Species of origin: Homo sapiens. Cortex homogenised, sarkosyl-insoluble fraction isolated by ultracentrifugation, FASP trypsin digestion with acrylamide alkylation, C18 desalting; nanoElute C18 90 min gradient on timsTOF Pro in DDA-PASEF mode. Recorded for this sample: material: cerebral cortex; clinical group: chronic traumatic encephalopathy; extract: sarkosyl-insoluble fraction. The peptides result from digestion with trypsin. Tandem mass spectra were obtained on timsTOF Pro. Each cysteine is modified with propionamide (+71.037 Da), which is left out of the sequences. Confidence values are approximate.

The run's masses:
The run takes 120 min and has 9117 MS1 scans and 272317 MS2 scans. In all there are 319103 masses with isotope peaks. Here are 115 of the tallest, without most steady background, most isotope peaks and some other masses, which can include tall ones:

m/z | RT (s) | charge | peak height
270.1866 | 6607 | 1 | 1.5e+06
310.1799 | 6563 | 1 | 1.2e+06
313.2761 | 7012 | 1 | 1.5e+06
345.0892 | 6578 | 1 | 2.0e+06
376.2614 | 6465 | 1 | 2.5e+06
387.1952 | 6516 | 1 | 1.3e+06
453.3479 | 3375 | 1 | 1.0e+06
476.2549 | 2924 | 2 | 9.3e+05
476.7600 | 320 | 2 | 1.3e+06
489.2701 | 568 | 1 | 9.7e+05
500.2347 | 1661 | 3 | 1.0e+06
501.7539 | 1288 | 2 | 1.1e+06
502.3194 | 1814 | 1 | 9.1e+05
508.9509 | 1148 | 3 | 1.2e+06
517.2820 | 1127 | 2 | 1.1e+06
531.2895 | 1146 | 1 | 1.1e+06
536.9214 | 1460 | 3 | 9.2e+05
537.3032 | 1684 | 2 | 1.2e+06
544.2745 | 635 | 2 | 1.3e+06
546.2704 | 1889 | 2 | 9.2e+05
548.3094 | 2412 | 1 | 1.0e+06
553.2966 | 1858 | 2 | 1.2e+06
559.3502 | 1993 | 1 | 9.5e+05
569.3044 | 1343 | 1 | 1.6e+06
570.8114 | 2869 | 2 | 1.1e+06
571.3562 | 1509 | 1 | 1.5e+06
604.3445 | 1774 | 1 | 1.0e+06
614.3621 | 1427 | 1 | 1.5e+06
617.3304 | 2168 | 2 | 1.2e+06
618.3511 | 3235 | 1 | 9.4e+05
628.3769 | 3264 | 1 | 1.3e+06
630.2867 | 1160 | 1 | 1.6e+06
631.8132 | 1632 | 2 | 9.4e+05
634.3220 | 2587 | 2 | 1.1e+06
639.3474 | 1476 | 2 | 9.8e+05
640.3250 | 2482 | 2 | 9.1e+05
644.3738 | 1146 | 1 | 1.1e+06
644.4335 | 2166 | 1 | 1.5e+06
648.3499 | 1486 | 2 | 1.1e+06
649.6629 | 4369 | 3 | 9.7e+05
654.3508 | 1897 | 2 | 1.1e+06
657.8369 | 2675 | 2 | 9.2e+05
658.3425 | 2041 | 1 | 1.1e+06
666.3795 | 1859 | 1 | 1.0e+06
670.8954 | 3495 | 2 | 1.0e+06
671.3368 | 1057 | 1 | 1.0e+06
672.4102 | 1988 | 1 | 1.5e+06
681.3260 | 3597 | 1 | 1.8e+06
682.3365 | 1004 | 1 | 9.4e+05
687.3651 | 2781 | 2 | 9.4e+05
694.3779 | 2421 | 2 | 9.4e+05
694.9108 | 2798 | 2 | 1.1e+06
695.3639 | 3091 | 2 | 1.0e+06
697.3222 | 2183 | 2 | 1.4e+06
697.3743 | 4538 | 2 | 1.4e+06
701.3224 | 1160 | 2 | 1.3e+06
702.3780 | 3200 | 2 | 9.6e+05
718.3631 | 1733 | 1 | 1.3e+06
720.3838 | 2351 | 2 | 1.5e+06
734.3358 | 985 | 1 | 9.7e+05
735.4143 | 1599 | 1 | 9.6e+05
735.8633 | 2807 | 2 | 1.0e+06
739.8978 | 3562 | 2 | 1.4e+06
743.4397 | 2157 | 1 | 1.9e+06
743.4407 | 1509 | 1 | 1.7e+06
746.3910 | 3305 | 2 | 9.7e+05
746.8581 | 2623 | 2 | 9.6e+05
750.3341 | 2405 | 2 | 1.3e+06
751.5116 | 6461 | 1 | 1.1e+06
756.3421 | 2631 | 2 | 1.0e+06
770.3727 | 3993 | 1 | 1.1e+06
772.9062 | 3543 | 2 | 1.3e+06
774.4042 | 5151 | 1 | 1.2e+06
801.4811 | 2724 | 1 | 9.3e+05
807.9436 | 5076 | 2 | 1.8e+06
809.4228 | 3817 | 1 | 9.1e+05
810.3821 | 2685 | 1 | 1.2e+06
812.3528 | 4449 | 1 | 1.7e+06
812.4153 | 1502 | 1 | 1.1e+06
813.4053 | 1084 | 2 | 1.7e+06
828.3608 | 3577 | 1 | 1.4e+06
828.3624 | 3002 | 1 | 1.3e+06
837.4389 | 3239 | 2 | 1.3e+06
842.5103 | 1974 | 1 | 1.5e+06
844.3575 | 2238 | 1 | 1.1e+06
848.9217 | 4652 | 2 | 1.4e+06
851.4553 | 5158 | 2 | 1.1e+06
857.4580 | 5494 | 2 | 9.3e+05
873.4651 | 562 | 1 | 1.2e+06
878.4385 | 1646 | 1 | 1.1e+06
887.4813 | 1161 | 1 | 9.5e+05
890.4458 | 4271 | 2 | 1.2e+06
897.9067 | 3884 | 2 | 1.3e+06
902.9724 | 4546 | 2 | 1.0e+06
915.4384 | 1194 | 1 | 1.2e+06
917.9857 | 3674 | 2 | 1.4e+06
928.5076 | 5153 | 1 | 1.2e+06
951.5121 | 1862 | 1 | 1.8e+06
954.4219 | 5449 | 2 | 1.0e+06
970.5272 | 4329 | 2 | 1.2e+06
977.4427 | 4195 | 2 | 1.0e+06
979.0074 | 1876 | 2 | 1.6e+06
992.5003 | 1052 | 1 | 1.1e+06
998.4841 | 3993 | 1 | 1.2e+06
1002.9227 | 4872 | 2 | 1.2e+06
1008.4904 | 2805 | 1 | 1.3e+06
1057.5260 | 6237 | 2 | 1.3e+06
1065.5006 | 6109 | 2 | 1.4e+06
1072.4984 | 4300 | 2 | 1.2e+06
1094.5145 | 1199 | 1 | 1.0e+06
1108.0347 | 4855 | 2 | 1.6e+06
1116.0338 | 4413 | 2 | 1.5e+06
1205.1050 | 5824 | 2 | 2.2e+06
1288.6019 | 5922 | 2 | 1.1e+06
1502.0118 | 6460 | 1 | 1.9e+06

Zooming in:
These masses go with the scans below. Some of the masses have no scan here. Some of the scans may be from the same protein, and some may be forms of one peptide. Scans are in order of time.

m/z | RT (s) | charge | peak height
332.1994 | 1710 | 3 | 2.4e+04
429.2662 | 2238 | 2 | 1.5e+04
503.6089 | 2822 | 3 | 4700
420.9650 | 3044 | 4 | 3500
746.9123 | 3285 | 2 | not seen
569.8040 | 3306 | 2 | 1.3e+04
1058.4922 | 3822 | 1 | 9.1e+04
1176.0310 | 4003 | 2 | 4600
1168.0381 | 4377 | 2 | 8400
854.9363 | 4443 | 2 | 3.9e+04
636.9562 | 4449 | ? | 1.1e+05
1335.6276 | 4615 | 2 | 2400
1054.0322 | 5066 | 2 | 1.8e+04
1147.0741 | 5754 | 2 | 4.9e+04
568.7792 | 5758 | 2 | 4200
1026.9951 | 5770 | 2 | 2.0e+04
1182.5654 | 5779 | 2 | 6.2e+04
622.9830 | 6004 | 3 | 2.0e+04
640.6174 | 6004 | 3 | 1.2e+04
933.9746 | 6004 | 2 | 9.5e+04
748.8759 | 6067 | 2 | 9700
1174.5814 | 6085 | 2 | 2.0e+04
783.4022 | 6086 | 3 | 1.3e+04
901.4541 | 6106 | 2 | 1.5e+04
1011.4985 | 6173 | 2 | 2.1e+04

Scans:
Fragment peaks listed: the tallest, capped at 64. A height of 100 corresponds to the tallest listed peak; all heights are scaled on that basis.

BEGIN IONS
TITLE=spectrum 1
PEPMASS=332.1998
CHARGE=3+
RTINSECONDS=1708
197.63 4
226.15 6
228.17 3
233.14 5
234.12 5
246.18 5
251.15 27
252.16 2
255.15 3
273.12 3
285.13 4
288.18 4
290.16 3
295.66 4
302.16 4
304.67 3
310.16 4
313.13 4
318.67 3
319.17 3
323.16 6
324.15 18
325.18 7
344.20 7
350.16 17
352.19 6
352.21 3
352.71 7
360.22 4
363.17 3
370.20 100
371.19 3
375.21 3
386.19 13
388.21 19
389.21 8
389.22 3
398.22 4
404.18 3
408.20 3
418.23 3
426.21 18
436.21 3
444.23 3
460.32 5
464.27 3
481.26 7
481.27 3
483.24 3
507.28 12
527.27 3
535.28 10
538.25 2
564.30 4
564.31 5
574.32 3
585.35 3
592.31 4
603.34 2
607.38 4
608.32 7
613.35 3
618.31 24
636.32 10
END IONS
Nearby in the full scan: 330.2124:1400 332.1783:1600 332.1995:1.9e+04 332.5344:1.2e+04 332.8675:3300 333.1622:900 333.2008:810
Annotation:
- 233.14: b2-H2O
- 246.18: y2
- 251.15: b2
- 285.13: int(HF)
- 318.67: b5++
- 360.22: a3
- 370.20: b3-H2O
- 375.21: b6++
- 388.21: b3
- 460.32: y4
- 507.28: a4
- 535.28: b4
- 607.38: y5
- 618.31: b5-H2O
- 636.32: b5
Candidates, best first: {"HLHFTLVK": "98%"}
Source protein: Glycogen phosphorylase, brain form (PYGB, P11216) (or a close relative)

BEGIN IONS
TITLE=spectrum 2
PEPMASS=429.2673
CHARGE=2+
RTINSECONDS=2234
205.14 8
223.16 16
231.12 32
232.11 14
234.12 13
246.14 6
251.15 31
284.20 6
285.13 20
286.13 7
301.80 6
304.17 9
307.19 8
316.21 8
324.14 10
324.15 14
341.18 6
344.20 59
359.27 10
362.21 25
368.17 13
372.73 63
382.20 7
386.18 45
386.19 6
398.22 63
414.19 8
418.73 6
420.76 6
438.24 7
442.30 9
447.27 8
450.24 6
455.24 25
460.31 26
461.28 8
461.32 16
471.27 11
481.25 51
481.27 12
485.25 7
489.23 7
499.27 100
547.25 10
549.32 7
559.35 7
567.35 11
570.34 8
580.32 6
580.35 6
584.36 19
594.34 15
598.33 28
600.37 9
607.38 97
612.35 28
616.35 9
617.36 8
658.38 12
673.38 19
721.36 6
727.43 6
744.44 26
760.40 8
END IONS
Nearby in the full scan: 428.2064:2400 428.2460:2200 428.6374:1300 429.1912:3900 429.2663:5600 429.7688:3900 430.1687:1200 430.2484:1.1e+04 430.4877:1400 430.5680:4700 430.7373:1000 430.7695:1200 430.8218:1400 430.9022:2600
Against scan 1, the neutral mass is about 137.06 Da lighter. The peaks in common include scan 1's y4 and y5. Shifted by that mass: scan 1's b3 to 251.15 (b2 here), b4 to 398.22 (b3 here), b5 to 499.27 (b4 here).
Annotation:
- 223.16: a2
- 251.15: b2
- 285.13: int(HF)
- 344.20: int(FTL-H2O)
- 359.27: y3
- 362.21: int(FTL)
- 368.17: int(HFT-H2O)
- 372.73: y6++
- 386.18: int(HFT)
- 398.22: b3
- 442.30: y4-H2O
- 460.31: y4
- 461.28: int(FTLV)
- 471.27: a4
- 481.25: b4-H2O
- 499.27: b4
- 594.34: b5-H2O
- 607.38: y5
- 612.35: b5
- 727.43: y6-NH3
- 744.44: y6
Candidates, best first: {"LHFTLVK": "95%"}
Source protein: Glycogen phosphorylase, brain form (PYGB, P11216) (or a close relative)

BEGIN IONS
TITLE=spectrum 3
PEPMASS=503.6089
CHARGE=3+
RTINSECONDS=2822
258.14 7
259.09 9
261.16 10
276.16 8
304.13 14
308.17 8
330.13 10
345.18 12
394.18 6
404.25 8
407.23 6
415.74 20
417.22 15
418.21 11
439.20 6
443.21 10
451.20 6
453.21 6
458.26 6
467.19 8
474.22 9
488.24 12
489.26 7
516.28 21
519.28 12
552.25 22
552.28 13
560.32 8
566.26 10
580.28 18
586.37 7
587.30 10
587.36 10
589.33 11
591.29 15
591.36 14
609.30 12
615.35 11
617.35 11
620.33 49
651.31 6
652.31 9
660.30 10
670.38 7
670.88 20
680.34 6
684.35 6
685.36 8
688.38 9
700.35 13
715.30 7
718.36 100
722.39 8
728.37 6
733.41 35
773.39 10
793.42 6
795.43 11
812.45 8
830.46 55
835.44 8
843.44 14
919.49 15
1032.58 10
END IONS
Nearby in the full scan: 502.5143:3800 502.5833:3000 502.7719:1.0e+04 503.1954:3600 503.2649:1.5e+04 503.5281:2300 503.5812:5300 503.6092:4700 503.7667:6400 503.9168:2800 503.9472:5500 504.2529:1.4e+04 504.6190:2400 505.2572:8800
Annotation:
- 258.14: y2-H2O
- 276.16: y2
- 304.13: b3
- 345.18: int(TDK)
- 404.25: y3
- 415.74: y7++
- 417.22: b4
- 474.22: int(TDKE)
- 516.28: b5-CH4SO
- 519.28: y4
- 580.28: b5
- 615.35: b6-CH4SO
- 620.33: y5
- 733.41: y6
- 812.45: y7-H2O
- 830.46: y7
Candidates, best first: {"M[Oxidation]GVIYVPLTDKEK": "99%"}
Source protein: Protein-L-isoaspartate(D-aspartate) O-methyltransferase (PCMT1, P22061)

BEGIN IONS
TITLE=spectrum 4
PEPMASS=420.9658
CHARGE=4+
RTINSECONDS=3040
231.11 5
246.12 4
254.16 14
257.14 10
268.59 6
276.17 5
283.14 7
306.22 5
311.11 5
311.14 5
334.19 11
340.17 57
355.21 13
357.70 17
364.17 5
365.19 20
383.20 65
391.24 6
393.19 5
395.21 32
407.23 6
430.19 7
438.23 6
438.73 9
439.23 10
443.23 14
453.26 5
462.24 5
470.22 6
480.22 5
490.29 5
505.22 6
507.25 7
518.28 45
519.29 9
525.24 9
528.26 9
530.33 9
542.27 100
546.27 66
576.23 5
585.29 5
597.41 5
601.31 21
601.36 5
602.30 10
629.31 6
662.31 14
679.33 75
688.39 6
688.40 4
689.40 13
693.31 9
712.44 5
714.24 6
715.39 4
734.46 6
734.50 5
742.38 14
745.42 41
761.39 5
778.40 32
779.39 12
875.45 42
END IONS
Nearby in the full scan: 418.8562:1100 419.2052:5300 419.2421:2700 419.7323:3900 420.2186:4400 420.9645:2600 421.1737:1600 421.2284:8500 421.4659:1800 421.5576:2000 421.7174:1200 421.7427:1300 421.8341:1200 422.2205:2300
Annotation:
- 254.16: b2
- 311.11: int(YM[Oxidation])
- 334.19: int(PVH)
- 340.17: y5++
- 355.21: a3
- 365.19: b3-H2O
- 383.20: b3
- 395.21: y3
- 438.23: y7++
- 505.22: int(HFYG)
- 518.28: a4
- 525.24: y4-NH3
- 528.26: b4-H2O
- 542.27: y4
- 546.27: b4
- 629.31: b5-CH4SO
- 662.31: y5-NH3
- 679.33: y5
- 693.31: b5
- 778.40: y6
- 875.45: y7
Candidates, best first: {"RPEYM[Oxidation]LPVHFYGR": "99%"}
Source protein: Glycogen phosphorylase, brain form (PYGB, P11216)

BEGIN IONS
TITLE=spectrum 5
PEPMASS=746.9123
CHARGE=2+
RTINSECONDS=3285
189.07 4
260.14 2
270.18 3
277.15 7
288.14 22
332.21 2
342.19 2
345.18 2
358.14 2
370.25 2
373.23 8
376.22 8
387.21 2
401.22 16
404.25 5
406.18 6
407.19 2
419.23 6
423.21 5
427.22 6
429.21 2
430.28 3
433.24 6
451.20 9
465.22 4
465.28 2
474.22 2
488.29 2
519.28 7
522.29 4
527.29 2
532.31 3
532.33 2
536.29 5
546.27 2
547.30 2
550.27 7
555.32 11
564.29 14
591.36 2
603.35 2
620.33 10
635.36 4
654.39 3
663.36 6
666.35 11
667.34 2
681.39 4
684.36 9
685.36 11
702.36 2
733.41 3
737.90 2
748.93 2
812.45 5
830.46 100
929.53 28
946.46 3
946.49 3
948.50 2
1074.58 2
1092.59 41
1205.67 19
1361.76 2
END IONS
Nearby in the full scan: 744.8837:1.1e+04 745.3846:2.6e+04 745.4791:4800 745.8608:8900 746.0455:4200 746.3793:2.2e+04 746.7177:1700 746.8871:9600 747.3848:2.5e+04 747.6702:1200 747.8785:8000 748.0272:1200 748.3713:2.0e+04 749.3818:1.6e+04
Relative to scan 3, this peptide measures about 15.99 Da lighter. The peaks in common include that scan's y3, y4, y5, y6 and y7. Moved by the same mass: that scan's b3 to 288.14, b4 to 401.22, b5 to 564.29.
Annotation:
- 189.07: b2
- 260.14: a3
- 270.18: int(GVI)
- 277.15: int(IY)
- 288.14: b3
- 345.18: int(TDK)
- 373.23: a4
- 376.22: int(VIY)
- 401.22: b4
- 404.25: y3
- 427.22: int(PLTD)
- 474.22: int(TDKE)
- 519.28: y4
- 536.29: a5
- 546.27: b5-H2O
- 555.32: int(PLTDK)
- 564.29: b5
- 603.35: y10++
- 620.33: y5
- 635.36: a6
- 663.36: b6
- 681.39: y12++
- 684.36: int(PLTDKE)
- 733.41: y6
- 737.90: prec-H2O++
- 812.45: y7-H2O
- 830.46: y7
- 929.53: y8
- 1074.58: y9-H2O
- 1092.59: y9
- 1205.67: y10
- 1361.76: y12
Candidates, best first: {"MGVIYVPLTDKEK": "99%"}
Source protein: Protein-L-isoaspartate(D-aspartate) O-methyltransferase (PCMT1, P22061)

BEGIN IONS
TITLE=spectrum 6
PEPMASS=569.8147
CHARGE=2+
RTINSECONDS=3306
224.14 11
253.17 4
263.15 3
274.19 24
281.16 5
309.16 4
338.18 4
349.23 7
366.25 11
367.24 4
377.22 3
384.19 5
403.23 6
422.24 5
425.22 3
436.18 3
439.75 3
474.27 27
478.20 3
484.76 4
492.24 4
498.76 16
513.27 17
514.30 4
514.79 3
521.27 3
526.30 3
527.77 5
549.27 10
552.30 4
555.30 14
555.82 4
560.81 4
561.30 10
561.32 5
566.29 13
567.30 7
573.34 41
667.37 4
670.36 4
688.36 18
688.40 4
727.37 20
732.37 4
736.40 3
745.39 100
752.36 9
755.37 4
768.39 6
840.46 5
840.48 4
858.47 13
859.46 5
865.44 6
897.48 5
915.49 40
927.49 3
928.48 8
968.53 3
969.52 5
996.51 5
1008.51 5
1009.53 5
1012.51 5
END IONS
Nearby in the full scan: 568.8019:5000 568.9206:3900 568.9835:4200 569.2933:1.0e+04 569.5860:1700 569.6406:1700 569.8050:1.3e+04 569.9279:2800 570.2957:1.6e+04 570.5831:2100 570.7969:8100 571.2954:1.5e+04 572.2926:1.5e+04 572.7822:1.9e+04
Annotation: no assignments
Candidates, best first: unidentified

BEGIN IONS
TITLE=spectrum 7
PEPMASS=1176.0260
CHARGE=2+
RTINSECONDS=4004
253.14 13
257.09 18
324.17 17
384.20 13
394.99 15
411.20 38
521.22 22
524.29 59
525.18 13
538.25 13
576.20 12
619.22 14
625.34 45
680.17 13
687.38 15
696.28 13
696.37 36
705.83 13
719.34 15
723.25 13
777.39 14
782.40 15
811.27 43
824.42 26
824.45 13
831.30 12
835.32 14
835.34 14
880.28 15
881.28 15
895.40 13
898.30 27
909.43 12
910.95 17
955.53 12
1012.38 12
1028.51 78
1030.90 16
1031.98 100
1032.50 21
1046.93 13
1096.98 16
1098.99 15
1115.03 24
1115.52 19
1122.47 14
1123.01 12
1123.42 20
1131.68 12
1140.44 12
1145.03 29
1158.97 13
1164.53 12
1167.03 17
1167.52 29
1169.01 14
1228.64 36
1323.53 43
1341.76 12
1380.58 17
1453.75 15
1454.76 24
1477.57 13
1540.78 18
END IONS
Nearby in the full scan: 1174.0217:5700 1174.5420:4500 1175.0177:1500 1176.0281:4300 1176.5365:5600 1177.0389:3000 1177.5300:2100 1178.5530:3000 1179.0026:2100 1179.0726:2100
Annotation:
- 324.17: y3
- 411.20: y4
- 524.29: y5
- 625.34: y6
- 696.37: y7
- 811.27: b6
- 824.42: y8
- 880.28: b7-H2O
- 881.28: b7-NH3
- 898.30: b7
- 1028.51: y10
- 1031.98: y19++
- 1123.42: b9
- 1167.03: prec-H2O++
- 1167.52: prec-NH3++
- 1228.64: y12
- 1323.53: b11
- 1380.58: b12
- 1453.75: y14
- 1454.76: y14 isotope
- 1540.78: y15
Candidates, best first: {"CNPYM[Oxidation]DSPQSIGFQATISAPH": "90%", "CNP[Oxidation]YMDSPQSIGFQATISAPH": "10%"}
Source protein: Protein-L-isoaspartate(D-aspartate) O-methyltransferase (PCMT1, P22061)

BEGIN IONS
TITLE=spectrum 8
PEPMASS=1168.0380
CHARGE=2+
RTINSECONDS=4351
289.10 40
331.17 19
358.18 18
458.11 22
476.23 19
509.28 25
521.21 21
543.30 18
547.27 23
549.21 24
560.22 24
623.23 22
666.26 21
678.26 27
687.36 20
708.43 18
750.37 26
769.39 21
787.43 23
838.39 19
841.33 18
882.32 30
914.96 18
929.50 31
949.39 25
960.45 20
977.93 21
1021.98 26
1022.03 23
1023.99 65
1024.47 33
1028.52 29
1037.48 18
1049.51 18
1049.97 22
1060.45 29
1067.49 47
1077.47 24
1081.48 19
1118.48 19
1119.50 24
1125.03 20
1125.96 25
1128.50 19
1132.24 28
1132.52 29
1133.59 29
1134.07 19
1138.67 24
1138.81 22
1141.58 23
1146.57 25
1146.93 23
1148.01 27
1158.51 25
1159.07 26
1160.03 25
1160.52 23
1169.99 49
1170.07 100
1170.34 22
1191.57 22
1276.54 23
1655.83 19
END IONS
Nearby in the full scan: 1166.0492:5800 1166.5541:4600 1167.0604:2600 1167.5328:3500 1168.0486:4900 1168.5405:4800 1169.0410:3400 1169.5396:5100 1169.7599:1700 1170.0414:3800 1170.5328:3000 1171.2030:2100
Relative to scan 7, the neutral mass is about 15.98 Da lighter. The peaks in common include that scan's y10. Shifted by that mass, divided by the ion's charge: scan 7's b7 to 882.32, y19++ to 1023.99.
Annotation:
- 289.10: b2
- 549.21: b4
- 882.32: b7
- 1023.99: y19++
- 1028.52: y10
- 1141.58: y11
- 1655.83: y16
Candidates, best first: {"CNPYMDSPQSIGFQATISAPH": "50%"}
Source protein: Protein-L-isoaspartate(D-aspartate) O-methyltransferase (PCMT1, P22061), if the peptide is right

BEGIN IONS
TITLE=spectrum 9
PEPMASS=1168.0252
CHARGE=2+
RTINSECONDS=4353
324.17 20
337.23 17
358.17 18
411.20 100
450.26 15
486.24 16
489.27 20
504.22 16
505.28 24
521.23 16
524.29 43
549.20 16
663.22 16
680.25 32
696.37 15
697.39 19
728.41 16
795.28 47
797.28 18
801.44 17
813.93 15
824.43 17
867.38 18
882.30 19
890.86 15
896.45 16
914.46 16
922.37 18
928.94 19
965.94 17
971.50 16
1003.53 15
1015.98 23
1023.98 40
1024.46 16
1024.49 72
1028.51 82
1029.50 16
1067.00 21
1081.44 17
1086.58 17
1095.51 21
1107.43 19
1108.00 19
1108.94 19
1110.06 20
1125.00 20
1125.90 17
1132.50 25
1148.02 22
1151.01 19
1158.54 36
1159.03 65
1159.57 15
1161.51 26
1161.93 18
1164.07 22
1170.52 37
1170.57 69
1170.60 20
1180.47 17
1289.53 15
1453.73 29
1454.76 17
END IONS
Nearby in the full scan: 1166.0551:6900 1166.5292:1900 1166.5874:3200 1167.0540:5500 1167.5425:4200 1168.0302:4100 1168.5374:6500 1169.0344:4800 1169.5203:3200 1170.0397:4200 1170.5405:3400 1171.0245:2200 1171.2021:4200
Compared with scan 7, this peptide measures about 16.00 Da lighter. The peaks in common include that scan's y3, y4, y5, y7, y8, y10 and y14. Moved by the same mass, divided by the ion's charge: that scan's b6 to 795.28, b7 to 882.30, b9 to 1107.43, y19++ to 1023.98.
Annotation:
- 324.17: y3
- 411.20: y4
- 524.29: y5
- 549.20: b4
- 663.22: b5-NH3
- 680.25: b5
- 696.37: y7
- 795.28: b6
- 824.43: y8
- 882.30: b7
- 971.50: y9
- 1023.98: y19++
- 1024.49: y19++ isotope
- 1028.51: y10
- 1107.43: b9
- 1159.03: prec-H2O++
- 1289.53: b11-H2O
- 1453.73: y14
Candidates, best first: {"CNPYMDSPQSIGFQATISAPH": "99%"}
Source protein: Protein-L-isoaspartate(D-aspartate) O-methyltransferase (PCMT1, P22061)

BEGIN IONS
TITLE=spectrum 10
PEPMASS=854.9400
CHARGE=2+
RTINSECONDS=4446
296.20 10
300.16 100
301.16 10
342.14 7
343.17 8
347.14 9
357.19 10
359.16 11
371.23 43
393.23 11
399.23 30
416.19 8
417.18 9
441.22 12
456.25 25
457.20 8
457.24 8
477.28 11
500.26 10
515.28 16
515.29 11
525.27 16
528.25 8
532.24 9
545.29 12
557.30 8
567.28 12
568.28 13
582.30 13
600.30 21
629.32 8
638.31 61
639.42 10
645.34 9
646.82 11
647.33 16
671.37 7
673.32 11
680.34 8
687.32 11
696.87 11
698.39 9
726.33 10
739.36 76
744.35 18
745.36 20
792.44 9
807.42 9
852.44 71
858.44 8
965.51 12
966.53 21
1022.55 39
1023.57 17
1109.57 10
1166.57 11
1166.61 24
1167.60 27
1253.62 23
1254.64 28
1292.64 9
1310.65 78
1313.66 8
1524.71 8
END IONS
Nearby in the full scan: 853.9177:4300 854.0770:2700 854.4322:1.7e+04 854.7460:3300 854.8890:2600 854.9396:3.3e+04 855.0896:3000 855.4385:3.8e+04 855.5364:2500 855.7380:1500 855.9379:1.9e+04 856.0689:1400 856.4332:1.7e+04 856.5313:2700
Annotation:
- 300.16: b3
- 359.16: int(DVGS)
- 371.23: a4
- 393.23: y3
- 399.23: b4
- 456.25: b5
- 525.27: b6-H2O
- 567.28: y4
- 582.30: b7-H2O
- 600.30: b7
- 638.31: y5
- 646.82: y13-H2O++
- 647.33: y13-NH3++
- 687.32: b8
- 726.33: b9-H2O
- 739.36: y6
- 744.35: b9
- 852.44: y7
- 965.51: y8
- 1022.55: y9
- 1109.57: y10
- 1166.61: y11
- 1253.62: y12
- 1292.64: y13-H2O
- 1310.65: y13
Candidates, best first: {"ALDVGSGSGILTACFAR": "99%"}
Source protein: Protein-L-isoaspartate(D-aspartate) O-methyltransferase (PCMT1, P22061)

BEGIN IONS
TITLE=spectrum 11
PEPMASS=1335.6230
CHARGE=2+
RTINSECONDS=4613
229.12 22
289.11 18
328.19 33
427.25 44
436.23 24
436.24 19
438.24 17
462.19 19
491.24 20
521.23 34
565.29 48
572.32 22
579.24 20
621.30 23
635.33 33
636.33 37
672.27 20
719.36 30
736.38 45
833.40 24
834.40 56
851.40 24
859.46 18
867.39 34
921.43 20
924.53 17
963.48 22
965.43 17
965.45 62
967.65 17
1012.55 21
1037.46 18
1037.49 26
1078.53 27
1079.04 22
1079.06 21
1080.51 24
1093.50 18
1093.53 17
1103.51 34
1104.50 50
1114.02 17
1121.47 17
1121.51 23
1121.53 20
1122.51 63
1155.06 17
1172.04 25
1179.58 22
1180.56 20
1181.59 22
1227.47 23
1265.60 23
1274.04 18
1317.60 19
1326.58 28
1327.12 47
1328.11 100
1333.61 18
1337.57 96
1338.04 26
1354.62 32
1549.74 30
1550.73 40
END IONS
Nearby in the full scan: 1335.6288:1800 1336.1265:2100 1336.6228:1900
Annotation:
- 229.12: b2
- 289.11: int(NSS)
- 328.19: b3
- 427.25: b4
- 436.23: y3
- 572.32: b5-H2O
- 635.33: y5
- 719.36: b6
- 736.38: y6
- 833.40: b7
- 851.40: y7
- 867.39: y15-NH3++
- 965.45: y8
- 1078.53: y9
- 1103.51: b10-H2O
- 1104.50: b10-NH3
- 1121.51: b10
- 1122.51: y19++
- 1172.04: y20++
- 1179.58: y10
- 1327.12: prec-NH3++
- 1549.74: y13
- 1550.73: y13 isotope
Candidates, best first: {"DLVVYENSSNPVCTLNDTAQFNR": "99%"}
Source protein: NF-kappa-B-repressing factor (NKRF, O15226)

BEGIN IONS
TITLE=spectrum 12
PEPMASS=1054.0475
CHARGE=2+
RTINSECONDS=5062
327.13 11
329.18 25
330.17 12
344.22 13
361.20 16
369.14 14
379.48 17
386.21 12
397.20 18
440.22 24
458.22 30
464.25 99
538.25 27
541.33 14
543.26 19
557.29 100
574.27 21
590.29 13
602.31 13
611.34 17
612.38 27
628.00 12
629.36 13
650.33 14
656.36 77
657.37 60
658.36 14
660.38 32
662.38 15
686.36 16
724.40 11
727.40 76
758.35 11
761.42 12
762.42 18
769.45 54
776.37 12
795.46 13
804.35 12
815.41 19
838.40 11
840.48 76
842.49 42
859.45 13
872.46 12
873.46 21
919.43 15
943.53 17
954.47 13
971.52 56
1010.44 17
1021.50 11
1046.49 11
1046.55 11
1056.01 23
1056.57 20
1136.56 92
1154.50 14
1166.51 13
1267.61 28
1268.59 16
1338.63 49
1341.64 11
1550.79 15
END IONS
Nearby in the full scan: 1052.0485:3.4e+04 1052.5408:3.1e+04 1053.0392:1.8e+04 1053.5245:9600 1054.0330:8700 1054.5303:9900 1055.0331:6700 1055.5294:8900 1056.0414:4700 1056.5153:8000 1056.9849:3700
Annotation:
- 329.18: int(TQV)
- 330.17: b3
- 440.22: b4-H2O
- 458.22: b4
- 464.25: y4
- 557.29: b5
- 656.36: b6
- 660.38: y6
- 761.42: y7
- 769.45: b7
- 840.48: b8
- 943.53: a9
- 971.52: b9
- 1021.50: y9-H2O
- 1136.56: y10
- 1267.61: y11
- 1338.63: y12
- 1550.79: y14
Candidates, best first: {"LDTQVVLAMPYDTPVPGYK": "99%"}
Source protein: Glycogen phosphorylase, brain form (PYGB, P11216)

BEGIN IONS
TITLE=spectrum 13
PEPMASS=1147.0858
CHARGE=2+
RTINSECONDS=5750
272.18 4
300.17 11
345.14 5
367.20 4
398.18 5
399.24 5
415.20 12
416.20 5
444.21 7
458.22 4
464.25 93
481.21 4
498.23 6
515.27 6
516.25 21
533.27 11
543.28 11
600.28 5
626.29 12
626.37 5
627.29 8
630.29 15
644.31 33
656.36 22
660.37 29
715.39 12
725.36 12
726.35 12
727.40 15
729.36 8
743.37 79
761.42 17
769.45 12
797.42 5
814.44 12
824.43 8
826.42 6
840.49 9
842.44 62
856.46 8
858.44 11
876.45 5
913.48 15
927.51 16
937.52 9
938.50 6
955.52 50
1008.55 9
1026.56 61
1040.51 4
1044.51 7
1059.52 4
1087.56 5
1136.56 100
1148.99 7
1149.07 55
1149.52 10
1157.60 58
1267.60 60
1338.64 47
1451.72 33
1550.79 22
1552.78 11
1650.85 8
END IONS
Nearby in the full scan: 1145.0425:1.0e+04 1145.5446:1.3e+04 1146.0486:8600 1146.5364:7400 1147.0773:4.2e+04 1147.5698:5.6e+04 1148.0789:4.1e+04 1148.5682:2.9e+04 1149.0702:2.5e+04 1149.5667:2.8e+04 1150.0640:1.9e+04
Against scan 12, the neutral mass is about 186.08 Da heavier. Shared peaks include that scan's y4, y6, y7, y10, y11, y12 and y14. Moved by the same mass: scan 12's b3 to 516.25 (b4 here), b4 to 644.31 (b5 here), b5 to 743.37 (b6 here), b6 to 842.44 (b7 here), b7 to 955.52 (b8 here).
Annotation:
- 272.18: a2
- 300.17: b2
- 345.14: int(DTQ)
- 367.20: y3
- 415.20: b3
- 458.22: int(LDTQ)
- 464.25: y4
- 498.23: b4-H2O
- 516.25: b4
- 626.29: b5-H2O
- 644.31: b5
- 660.37: y6
- 725.36: b6-H2O
- 726.35: b6-NH3
- 743.37: b6
- 761.42: y7
- 814.44: a7
- 824.43: b7-H2O
- 842.44: b7
- 858.44: y8-H2O
- 876.45: y8
- 937.52: b8-H2O
- 938.50: b8-NH3
- 955.52: b8
- 1008.55: b9-H2O
- 1026.56: b9
- 1136.56: y10
- 1157.60: b10
- 1267.60: y11
- 1338.64: y12
- 1451.72: y13
- 1550.79: y14
Candidates, best first: {"WLDTQVVLAMPYDTPVPGYK": "98%"}
Source protein: Glycogen phosphorylase, brain form (PYGB, P11216)

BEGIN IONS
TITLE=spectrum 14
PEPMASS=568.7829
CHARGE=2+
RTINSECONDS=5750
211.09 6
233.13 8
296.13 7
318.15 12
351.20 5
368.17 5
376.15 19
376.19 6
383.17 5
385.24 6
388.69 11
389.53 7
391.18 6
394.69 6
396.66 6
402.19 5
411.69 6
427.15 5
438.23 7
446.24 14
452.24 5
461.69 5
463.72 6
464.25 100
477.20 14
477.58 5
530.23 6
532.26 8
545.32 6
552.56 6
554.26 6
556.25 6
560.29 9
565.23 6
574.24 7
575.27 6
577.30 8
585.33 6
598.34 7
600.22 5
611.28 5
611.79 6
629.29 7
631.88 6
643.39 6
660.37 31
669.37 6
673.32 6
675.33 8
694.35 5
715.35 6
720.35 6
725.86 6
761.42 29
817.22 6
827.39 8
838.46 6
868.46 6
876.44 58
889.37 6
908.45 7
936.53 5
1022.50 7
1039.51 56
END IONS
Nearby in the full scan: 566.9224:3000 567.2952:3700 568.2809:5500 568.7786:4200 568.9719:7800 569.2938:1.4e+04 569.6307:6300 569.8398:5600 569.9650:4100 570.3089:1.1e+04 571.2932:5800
Against scan 12, this peptide measures about 970.53 Da lighter. Shared peaks include that scan's y4, y6 and y7.
Annotation:
- 318.15: int(PGY)
- 376.15: b3
- 446.24: y4-H2O
- 464.25: y4
- 477.20: b4
- 660.37: y6
- 673.32: b6
- 761.42: y7
- 827.39: b8
- 876.44: y8
- 1039.51: y9
Candidates, best first: {"PYDTPVPGYK": "99%"}
Source protein: Glycogen phosphorylase, brain form (PYGB, P11216)

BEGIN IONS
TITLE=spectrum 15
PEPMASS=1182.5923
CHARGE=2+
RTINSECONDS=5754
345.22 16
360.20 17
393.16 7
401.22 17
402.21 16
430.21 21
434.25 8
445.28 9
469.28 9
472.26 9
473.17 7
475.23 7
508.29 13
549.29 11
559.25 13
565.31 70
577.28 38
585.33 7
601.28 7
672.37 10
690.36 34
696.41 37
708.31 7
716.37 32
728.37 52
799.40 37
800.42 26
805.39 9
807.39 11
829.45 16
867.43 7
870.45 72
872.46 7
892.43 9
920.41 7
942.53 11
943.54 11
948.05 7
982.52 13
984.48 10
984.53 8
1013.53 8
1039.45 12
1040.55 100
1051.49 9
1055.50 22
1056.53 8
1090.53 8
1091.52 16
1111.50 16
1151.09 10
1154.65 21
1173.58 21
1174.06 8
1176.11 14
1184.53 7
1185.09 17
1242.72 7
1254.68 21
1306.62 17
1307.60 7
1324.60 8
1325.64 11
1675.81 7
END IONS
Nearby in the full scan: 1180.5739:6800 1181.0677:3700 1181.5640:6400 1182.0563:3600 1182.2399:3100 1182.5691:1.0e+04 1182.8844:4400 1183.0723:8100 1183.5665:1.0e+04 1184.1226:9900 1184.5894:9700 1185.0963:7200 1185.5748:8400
Annotation:
- 345.22: y3
- 393.16: int(ACF)
- 430.21: b4
- 508.29: y4
- 565.31: y5
- 577.28: b5
- 690.36: b6
- 728.37: y6
- 799.40: y7
- 805.39: b7
- 870.45: y8
- 892.43: b8
- 1039.45: b9
- 1040.55: y10
- 1090.53: y20++
- 1173.58: prec-H2O++
- 1174.06: prec-NH3++
- 1254.68: y12
- 1306.62: b12-H2O
- 1324.60: b12
Candidates, best first: {"LAACFLDSM[Oxidation]ATLGLAAYGYGIR": "99%"}
Source protein: Glycogen phosphorylase, brain form (PYGB, P11216) (or a close relative)

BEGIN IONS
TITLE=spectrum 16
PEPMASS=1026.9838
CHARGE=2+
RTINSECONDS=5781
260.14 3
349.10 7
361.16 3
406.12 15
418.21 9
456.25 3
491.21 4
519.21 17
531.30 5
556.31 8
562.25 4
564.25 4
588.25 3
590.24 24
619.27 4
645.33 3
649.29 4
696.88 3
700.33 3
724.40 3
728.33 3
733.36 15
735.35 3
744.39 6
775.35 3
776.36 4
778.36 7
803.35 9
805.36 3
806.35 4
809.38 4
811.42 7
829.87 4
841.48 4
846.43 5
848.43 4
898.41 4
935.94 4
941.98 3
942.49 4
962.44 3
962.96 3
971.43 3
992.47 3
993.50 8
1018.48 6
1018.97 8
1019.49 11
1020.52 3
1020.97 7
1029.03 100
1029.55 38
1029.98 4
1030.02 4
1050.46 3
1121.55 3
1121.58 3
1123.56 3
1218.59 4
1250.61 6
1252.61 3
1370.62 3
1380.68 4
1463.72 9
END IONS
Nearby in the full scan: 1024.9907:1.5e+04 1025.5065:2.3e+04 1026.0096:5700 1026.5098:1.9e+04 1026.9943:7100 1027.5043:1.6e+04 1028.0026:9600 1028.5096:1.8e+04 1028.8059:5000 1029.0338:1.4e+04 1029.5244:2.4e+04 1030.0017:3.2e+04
Annotation:
- 349.10: b2
- 406.12: b3
- 418.21: y3
- 491.21: a4
- 519.21: b4
- 531.30: y4
- 562.25: a5
- 590.24: b5
- 733.36: y6
- 803.35: b8
- 846.43: y7
- 993.50: y8
- 1018.48: prec-NH3++
- 1018.97: prec-NH3++ isotope
- 1121.58: y9
- 1250.61: y10
- 1463.72: y13
Candidates, best first: {"CCGLAGGVEQFISDICPK": "99%"}
Source protein: CD9 antigen (CD9, P21926)

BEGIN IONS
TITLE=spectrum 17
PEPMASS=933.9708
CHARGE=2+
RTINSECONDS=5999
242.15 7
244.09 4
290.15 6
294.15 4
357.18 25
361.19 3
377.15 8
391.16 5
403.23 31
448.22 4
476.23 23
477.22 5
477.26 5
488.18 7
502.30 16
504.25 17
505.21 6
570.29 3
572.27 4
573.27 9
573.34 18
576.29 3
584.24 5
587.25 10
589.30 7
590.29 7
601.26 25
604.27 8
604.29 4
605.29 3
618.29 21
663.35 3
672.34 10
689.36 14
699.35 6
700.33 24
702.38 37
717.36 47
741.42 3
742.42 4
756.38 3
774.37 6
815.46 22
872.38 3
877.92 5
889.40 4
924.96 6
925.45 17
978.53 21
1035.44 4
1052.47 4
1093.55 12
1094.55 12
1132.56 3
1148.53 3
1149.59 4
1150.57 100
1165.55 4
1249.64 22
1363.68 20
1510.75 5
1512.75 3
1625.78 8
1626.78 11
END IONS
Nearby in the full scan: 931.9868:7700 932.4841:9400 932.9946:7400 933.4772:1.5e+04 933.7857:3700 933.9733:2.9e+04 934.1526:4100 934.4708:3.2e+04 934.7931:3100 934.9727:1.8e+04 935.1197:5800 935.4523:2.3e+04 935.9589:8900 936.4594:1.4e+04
Annotation:
- 242.15: b2
- 244.09: int(QD)
- 290.15: y2
- 357.18: b3
- 361.19: int(FNV)
- 377.15: int(DFN)
- 391.16: int(QDF)
- 403.23: y3
- 502.30: y4
- 504.25: b4
- 505.21: int(QDFN)
- 573.34: y5
- 590.29: a5
- 601.26: b5-NH3
- 618.29: b5
- 689.36: a6
- 699.35: b6-H2O
- 700.33: b6-NH3
- 702.38: y6
- 717.36: b6
- 774.37: b7
- 815.46: y7
- 872.38: b8-NH3
- 889.40: b8
- 924.96: prec-H2O++
- 925.45: prec-NH3++
- 978.53: y8
- 1035.44: b9-NH3
- 1052.47: b9
- 1093.55: y9
- 1094.55: y9 isotope
- 1132.56: y10-H2O
- 1148.53: b10-NH3
- 1150.57: y10
- 1165.55: b10
- 1249.64: y11
- 1363.68: y12
- 1510.75: y13
- 1625.78: y14
- 1626.78: y14 isotope
Candidates, best first: {"LQDFNVGDYIEAVLDR": "99%"}
Source protein: Glycogen phosphorylase, brain form (PYGB, P11216)

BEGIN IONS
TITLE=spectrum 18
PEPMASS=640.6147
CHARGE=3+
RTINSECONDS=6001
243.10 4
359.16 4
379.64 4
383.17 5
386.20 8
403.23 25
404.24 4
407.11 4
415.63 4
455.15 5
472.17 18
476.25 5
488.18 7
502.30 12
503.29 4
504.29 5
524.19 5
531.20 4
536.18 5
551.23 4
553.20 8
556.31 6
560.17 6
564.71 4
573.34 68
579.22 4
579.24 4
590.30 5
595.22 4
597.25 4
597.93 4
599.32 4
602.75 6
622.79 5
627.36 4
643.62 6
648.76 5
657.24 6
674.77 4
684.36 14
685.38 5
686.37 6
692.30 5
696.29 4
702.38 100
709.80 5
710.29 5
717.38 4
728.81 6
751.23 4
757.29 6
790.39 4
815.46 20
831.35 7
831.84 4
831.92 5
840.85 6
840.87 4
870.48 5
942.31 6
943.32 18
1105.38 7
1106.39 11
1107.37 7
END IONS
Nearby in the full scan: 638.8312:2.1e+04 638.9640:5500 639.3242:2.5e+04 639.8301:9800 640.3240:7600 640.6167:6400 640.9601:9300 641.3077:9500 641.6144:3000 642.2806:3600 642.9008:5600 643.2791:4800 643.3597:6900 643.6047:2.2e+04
Annotation:
- 386.20: y3-NH3
- 403.23: y3
- 502.30: y4
- 556.31: y5-NH3
- 573.34: y5
- 684.36: y6-H2O
- 702.38: y6
- 815.46: y7
- 942.31: b8
- 1105.38: b9
Candidates, best first: {"LQDFNVGDYIEAVLDR + an iron(III) ion in place of three protons (+52.911 Da) (site open)": "40%"}
Source protein: Glycogen phosphorylase, brain form (PYGB, P11216), if the peptide is right

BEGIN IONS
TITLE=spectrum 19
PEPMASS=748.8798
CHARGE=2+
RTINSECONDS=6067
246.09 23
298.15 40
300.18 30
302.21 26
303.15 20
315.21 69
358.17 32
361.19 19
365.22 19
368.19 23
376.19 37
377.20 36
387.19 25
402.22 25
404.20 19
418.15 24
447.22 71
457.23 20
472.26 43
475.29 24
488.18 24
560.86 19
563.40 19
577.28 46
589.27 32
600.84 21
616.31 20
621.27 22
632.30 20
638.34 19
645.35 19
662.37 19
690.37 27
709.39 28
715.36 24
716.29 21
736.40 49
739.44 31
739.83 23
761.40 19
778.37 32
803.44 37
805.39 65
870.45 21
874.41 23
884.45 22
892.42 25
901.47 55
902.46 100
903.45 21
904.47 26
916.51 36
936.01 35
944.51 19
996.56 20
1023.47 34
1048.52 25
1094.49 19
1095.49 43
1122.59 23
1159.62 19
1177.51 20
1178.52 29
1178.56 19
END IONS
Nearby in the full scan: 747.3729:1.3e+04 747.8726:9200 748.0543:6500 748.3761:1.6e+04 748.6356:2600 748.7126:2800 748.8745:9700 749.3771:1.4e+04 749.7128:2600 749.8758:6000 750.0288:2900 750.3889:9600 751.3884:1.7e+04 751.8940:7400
Against scan 15, this peptide measures about 867.42 Da lighter. Shared peaks include scan 15's b5, b6, b7 and b8.
Annotation:
- 302.21: y3
- 577.28: b5
- 662.37: a6
- 690.37: b6
- 805.39: b7
- 874.41: b8-H2O
- 892.42: b8
- 902.46: y9-H2O
- 1023.47: b9
- 1094.49: b10
Candidates, best first: {"LAACFLDSMATLGL": "99%"}
Source protein: Glycogen phosphorylase, brain form (PYGB, P11216) (or a close relative)

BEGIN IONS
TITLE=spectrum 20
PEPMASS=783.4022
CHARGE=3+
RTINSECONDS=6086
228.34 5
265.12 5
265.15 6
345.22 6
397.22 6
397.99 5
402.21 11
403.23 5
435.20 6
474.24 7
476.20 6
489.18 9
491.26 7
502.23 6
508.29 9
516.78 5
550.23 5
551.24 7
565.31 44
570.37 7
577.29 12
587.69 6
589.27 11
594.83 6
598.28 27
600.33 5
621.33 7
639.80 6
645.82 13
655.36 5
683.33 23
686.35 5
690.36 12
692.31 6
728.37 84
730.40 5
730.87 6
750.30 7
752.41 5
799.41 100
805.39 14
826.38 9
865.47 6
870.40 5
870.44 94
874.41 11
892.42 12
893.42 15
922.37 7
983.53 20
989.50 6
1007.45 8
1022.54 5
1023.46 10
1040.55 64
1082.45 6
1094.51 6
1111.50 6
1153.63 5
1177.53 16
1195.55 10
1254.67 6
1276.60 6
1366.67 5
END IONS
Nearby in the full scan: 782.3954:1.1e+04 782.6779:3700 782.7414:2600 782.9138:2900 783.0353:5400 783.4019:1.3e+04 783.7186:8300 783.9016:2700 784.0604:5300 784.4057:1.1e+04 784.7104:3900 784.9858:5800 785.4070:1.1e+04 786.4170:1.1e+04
Against scan 15, the neutral mass is about 15.99 Da lighter. Shared peaks include that scan's y3, y4, y5, y6, y7, y8, y10 and y12. Shifted by that mass: scan 15's b9 to 1023.46.
Annotation:
- 345.22: y3
- 491.26: y4-NH3
- 508.29: y4
- 550.23: int(CFLD)
- 565.31: y5
- 577.29: b5
- 690.36: b6
- 728.37: y6
- 799.41: y7
- 805.39: b7
- 870.44: y8
- 874.41: b8-H2O
- 892.42: b8
- 983.53: y9
- 1023.46: b9
- 1040.55: y10
- 1094.51: b10
- 1153.63: y11
- 1177.53: b11-H2O
- 1195.55: b11
- 1254.67: y12
Candidates, best first: {"LAACFLDSMATLGLAAYGYGIR": "99%"}
Source protein: Glycogen phosphorylase, brain form (PYGB, P11216) (or a close relative)

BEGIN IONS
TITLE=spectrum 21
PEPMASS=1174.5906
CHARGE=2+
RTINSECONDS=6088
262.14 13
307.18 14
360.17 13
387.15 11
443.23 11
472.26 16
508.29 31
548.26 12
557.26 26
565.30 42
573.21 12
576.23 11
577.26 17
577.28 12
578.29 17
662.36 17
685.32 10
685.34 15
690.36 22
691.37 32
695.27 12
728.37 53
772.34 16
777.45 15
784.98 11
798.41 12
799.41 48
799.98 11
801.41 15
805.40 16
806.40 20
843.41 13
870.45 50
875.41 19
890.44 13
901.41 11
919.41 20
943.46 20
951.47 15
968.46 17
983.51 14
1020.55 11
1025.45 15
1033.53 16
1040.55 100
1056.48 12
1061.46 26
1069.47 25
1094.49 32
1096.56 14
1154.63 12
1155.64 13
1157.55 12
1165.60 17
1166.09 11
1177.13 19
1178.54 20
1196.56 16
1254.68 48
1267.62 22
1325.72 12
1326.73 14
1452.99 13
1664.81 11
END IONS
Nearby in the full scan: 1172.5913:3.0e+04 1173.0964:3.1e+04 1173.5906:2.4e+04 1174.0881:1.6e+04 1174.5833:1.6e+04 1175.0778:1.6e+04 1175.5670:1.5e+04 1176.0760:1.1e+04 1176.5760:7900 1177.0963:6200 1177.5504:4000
Same neutral mass as scan 20, at another charge and at about the same time. Shared peaks include that scan's y4, y5, y6, y7, y8, y9, y10 and y12.
Annotation:
- 508.29: y4
- 565.30: y5
- 577.28: b5
- 662.36: a6
- 690.36: b6
- 728.37: y6
- 799.41: y7
- 805.40: b7
- 870.45: y8
- 951.47: y18-NH3++
- 983.51: y9
- 1040.55: y10
- 1094.49: b10
- 1165.60: prec-H2O++
- 1166.09: prec-NH3++
- 1254.68: y12
- 1325.72: y13
- 1326.73: y13 isotope
Candidates, best first: {"LAACFLDSMATLGLAAYGYGIR": "99%"}
Source protein: Glycogen phosphorylase, brain form (PYGB, P11216) (or a close relative)

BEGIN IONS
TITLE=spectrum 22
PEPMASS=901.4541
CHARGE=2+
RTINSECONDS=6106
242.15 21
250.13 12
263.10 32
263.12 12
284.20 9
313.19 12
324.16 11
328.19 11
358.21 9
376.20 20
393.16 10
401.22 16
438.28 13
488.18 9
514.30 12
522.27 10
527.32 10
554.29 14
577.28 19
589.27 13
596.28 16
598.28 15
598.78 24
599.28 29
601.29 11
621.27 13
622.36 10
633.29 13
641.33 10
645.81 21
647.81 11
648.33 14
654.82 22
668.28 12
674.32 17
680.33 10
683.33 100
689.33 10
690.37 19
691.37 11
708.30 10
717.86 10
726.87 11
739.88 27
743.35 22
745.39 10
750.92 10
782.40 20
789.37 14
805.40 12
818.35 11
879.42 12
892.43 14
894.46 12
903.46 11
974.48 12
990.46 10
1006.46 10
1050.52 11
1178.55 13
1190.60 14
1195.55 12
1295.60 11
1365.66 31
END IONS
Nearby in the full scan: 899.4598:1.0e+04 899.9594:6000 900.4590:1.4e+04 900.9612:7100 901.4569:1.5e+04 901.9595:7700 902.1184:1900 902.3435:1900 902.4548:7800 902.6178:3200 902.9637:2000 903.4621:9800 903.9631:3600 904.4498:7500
Relative to scan 19, this peptide measures about 305.15 Da heavier. Recurring here: scan 19's b5, b6, b7 and b8.
Annotation:
- 324.16: y3
- 577.28: b5
- 690.37: b6
- 805.40: b7
- 892.43: b8
- 1195.55: b11
- 1365.66: b13
Candidates, best first: {"LAACFLDSMATLGLAAY": "90%"}
Source protein: Glycogen phosphorylase, brain form (PYGB, P11216) (or a close relative)

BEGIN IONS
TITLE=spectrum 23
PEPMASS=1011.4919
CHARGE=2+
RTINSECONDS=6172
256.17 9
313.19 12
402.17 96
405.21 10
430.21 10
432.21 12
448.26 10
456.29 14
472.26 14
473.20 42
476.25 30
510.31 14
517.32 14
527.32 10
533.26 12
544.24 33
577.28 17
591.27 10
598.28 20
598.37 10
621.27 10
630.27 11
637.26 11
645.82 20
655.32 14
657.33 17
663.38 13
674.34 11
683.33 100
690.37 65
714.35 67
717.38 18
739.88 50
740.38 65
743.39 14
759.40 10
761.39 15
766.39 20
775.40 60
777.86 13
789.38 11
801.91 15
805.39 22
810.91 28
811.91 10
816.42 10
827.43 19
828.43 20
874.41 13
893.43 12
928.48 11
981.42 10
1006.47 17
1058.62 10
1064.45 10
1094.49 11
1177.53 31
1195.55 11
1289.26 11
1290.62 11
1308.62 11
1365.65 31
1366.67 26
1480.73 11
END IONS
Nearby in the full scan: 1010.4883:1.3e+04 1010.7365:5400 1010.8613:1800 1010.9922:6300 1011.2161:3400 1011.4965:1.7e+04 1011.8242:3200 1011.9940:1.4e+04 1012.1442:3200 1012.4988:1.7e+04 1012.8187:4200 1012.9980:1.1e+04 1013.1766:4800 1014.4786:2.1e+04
Against scan 22, the neutral mass is about 220.08 Da heavier. Shared peaks include that scan's b5, b6, b7, b11 and b13. Moved by the same mass: that scan's y3 to 544.24 (y5 here).
Annotation:
- 256.17: b3
- 313.19: int(GLAA)
- 402.17: y3
- 430.21: b4
- 473.20: y4
- 544.24: y5
- 577.28: b5
- 657.33: y6
- 690.37: b6
- 714.35: y7
- 805.39: b7
- 827.43: y8
- 874.41: b8-H2O
- 928.48: y9
- 1094.49: b10
- 1177.53: b11-H2O
- 1195.55: b11
- 1290.62: b12-H2O
- 1308.62: b12
- 1365.65: b13
Candidates, best first: {"LAACFLDSMATLGLAAYGY": "99%"}
Source protein: Glycogen phosphorylase, brain form (PYGB, P11216) (or a close relative)

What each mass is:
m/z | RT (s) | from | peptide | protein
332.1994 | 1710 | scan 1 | HLHFTLVK | PYGB (or a close relative)
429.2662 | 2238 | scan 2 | LHFTLVK | PYGB (or a close relative)
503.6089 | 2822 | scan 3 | M[Oxidation]GVIYVPLTDKEK | PCMT1
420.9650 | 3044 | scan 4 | RPEYM[Oxidation]LPVHFYGR | PYGB
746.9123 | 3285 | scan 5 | MGVIYVPLTDKEK | PCMT1
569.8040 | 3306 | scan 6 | no label | -
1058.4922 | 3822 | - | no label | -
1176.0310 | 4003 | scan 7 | CNPYM[Oxidation]DSPQSIGFQATISAPH (site uncertain) | PCMT1
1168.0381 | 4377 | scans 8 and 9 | CNPYMDSPQSIGFQATISAPH | PCMT1
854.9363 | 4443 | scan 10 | ALDVGSGSGILTACFAR | PCMT1
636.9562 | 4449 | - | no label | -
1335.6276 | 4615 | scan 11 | DLVVYENSSNPVCTLNDTAQFNR | NKRF
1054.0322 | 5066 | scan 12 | LDTQVVLAMPYDTPVPGYK | PYGB
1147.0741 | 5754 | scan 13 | WLDTQVVLAMPYDTPVPGYK | PYGB
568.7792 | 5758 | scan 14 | PYDTPVPGYK | PYGB
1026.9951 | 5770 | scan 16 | CCGLAGGVEQFISDICPK | CD9
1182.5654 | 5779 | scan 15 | LAACFLDSM[Oxidation]ATLGLAAYGYGIR | PYGB (or a close relative)
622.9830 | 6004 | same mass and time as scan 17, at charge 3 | LQDFNVGDYIEAVLDR | PYGB
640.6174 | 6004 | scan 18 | LQDFNVGDYIEAVLDR plus an iron(III) ion in place of three protons (+52.911 Da), site not determined (only a guess) | PYGB, if the peptide is right
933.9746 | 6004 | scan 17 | LQDFNVGDYIEAVLDR | PYGB
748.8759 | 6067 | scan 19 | LAACFLDSMATLGL | PYGB (or a close relative)
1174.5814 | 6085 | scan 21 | LAACFLDSMATLGLAAYGYGIR | PYGB (or a close relative)
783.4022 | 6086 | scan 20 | LAACFLDSMATLGLAAYGYGIR | PYGB (or a close relative)
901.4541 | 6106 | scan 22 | LAACFLDSMATLGLAAY | PYGB (or a close relative)
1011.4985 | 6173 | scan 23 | LAACFLDSMATLGLAAYGY | PYGB (or a close relative)

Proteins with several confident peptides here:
- Scans 1, 2, 4, 12, 13, 14, 15, 17, 19, 20, 21, 22 and 23: 11 peptides of Glycogen phosphorylase, brain form (PYGB, P11216). These scans cover residues 35-42, 140-161, 194-206, 216-235 and 255-270 of its 843 residues. 6 of the peptides could also come from a close relative. Scan 18 may belong here too.
- Scans 3, 5, 7, 9 and 10: 3 peptides of Protein-L-isoaspartate(D-aspartate) O-methyltransferase (PCMT1, P22061). These scans cover residues 43-63, 82-98 and 209-221 of its 227 residues. Scan 8 may belong here too.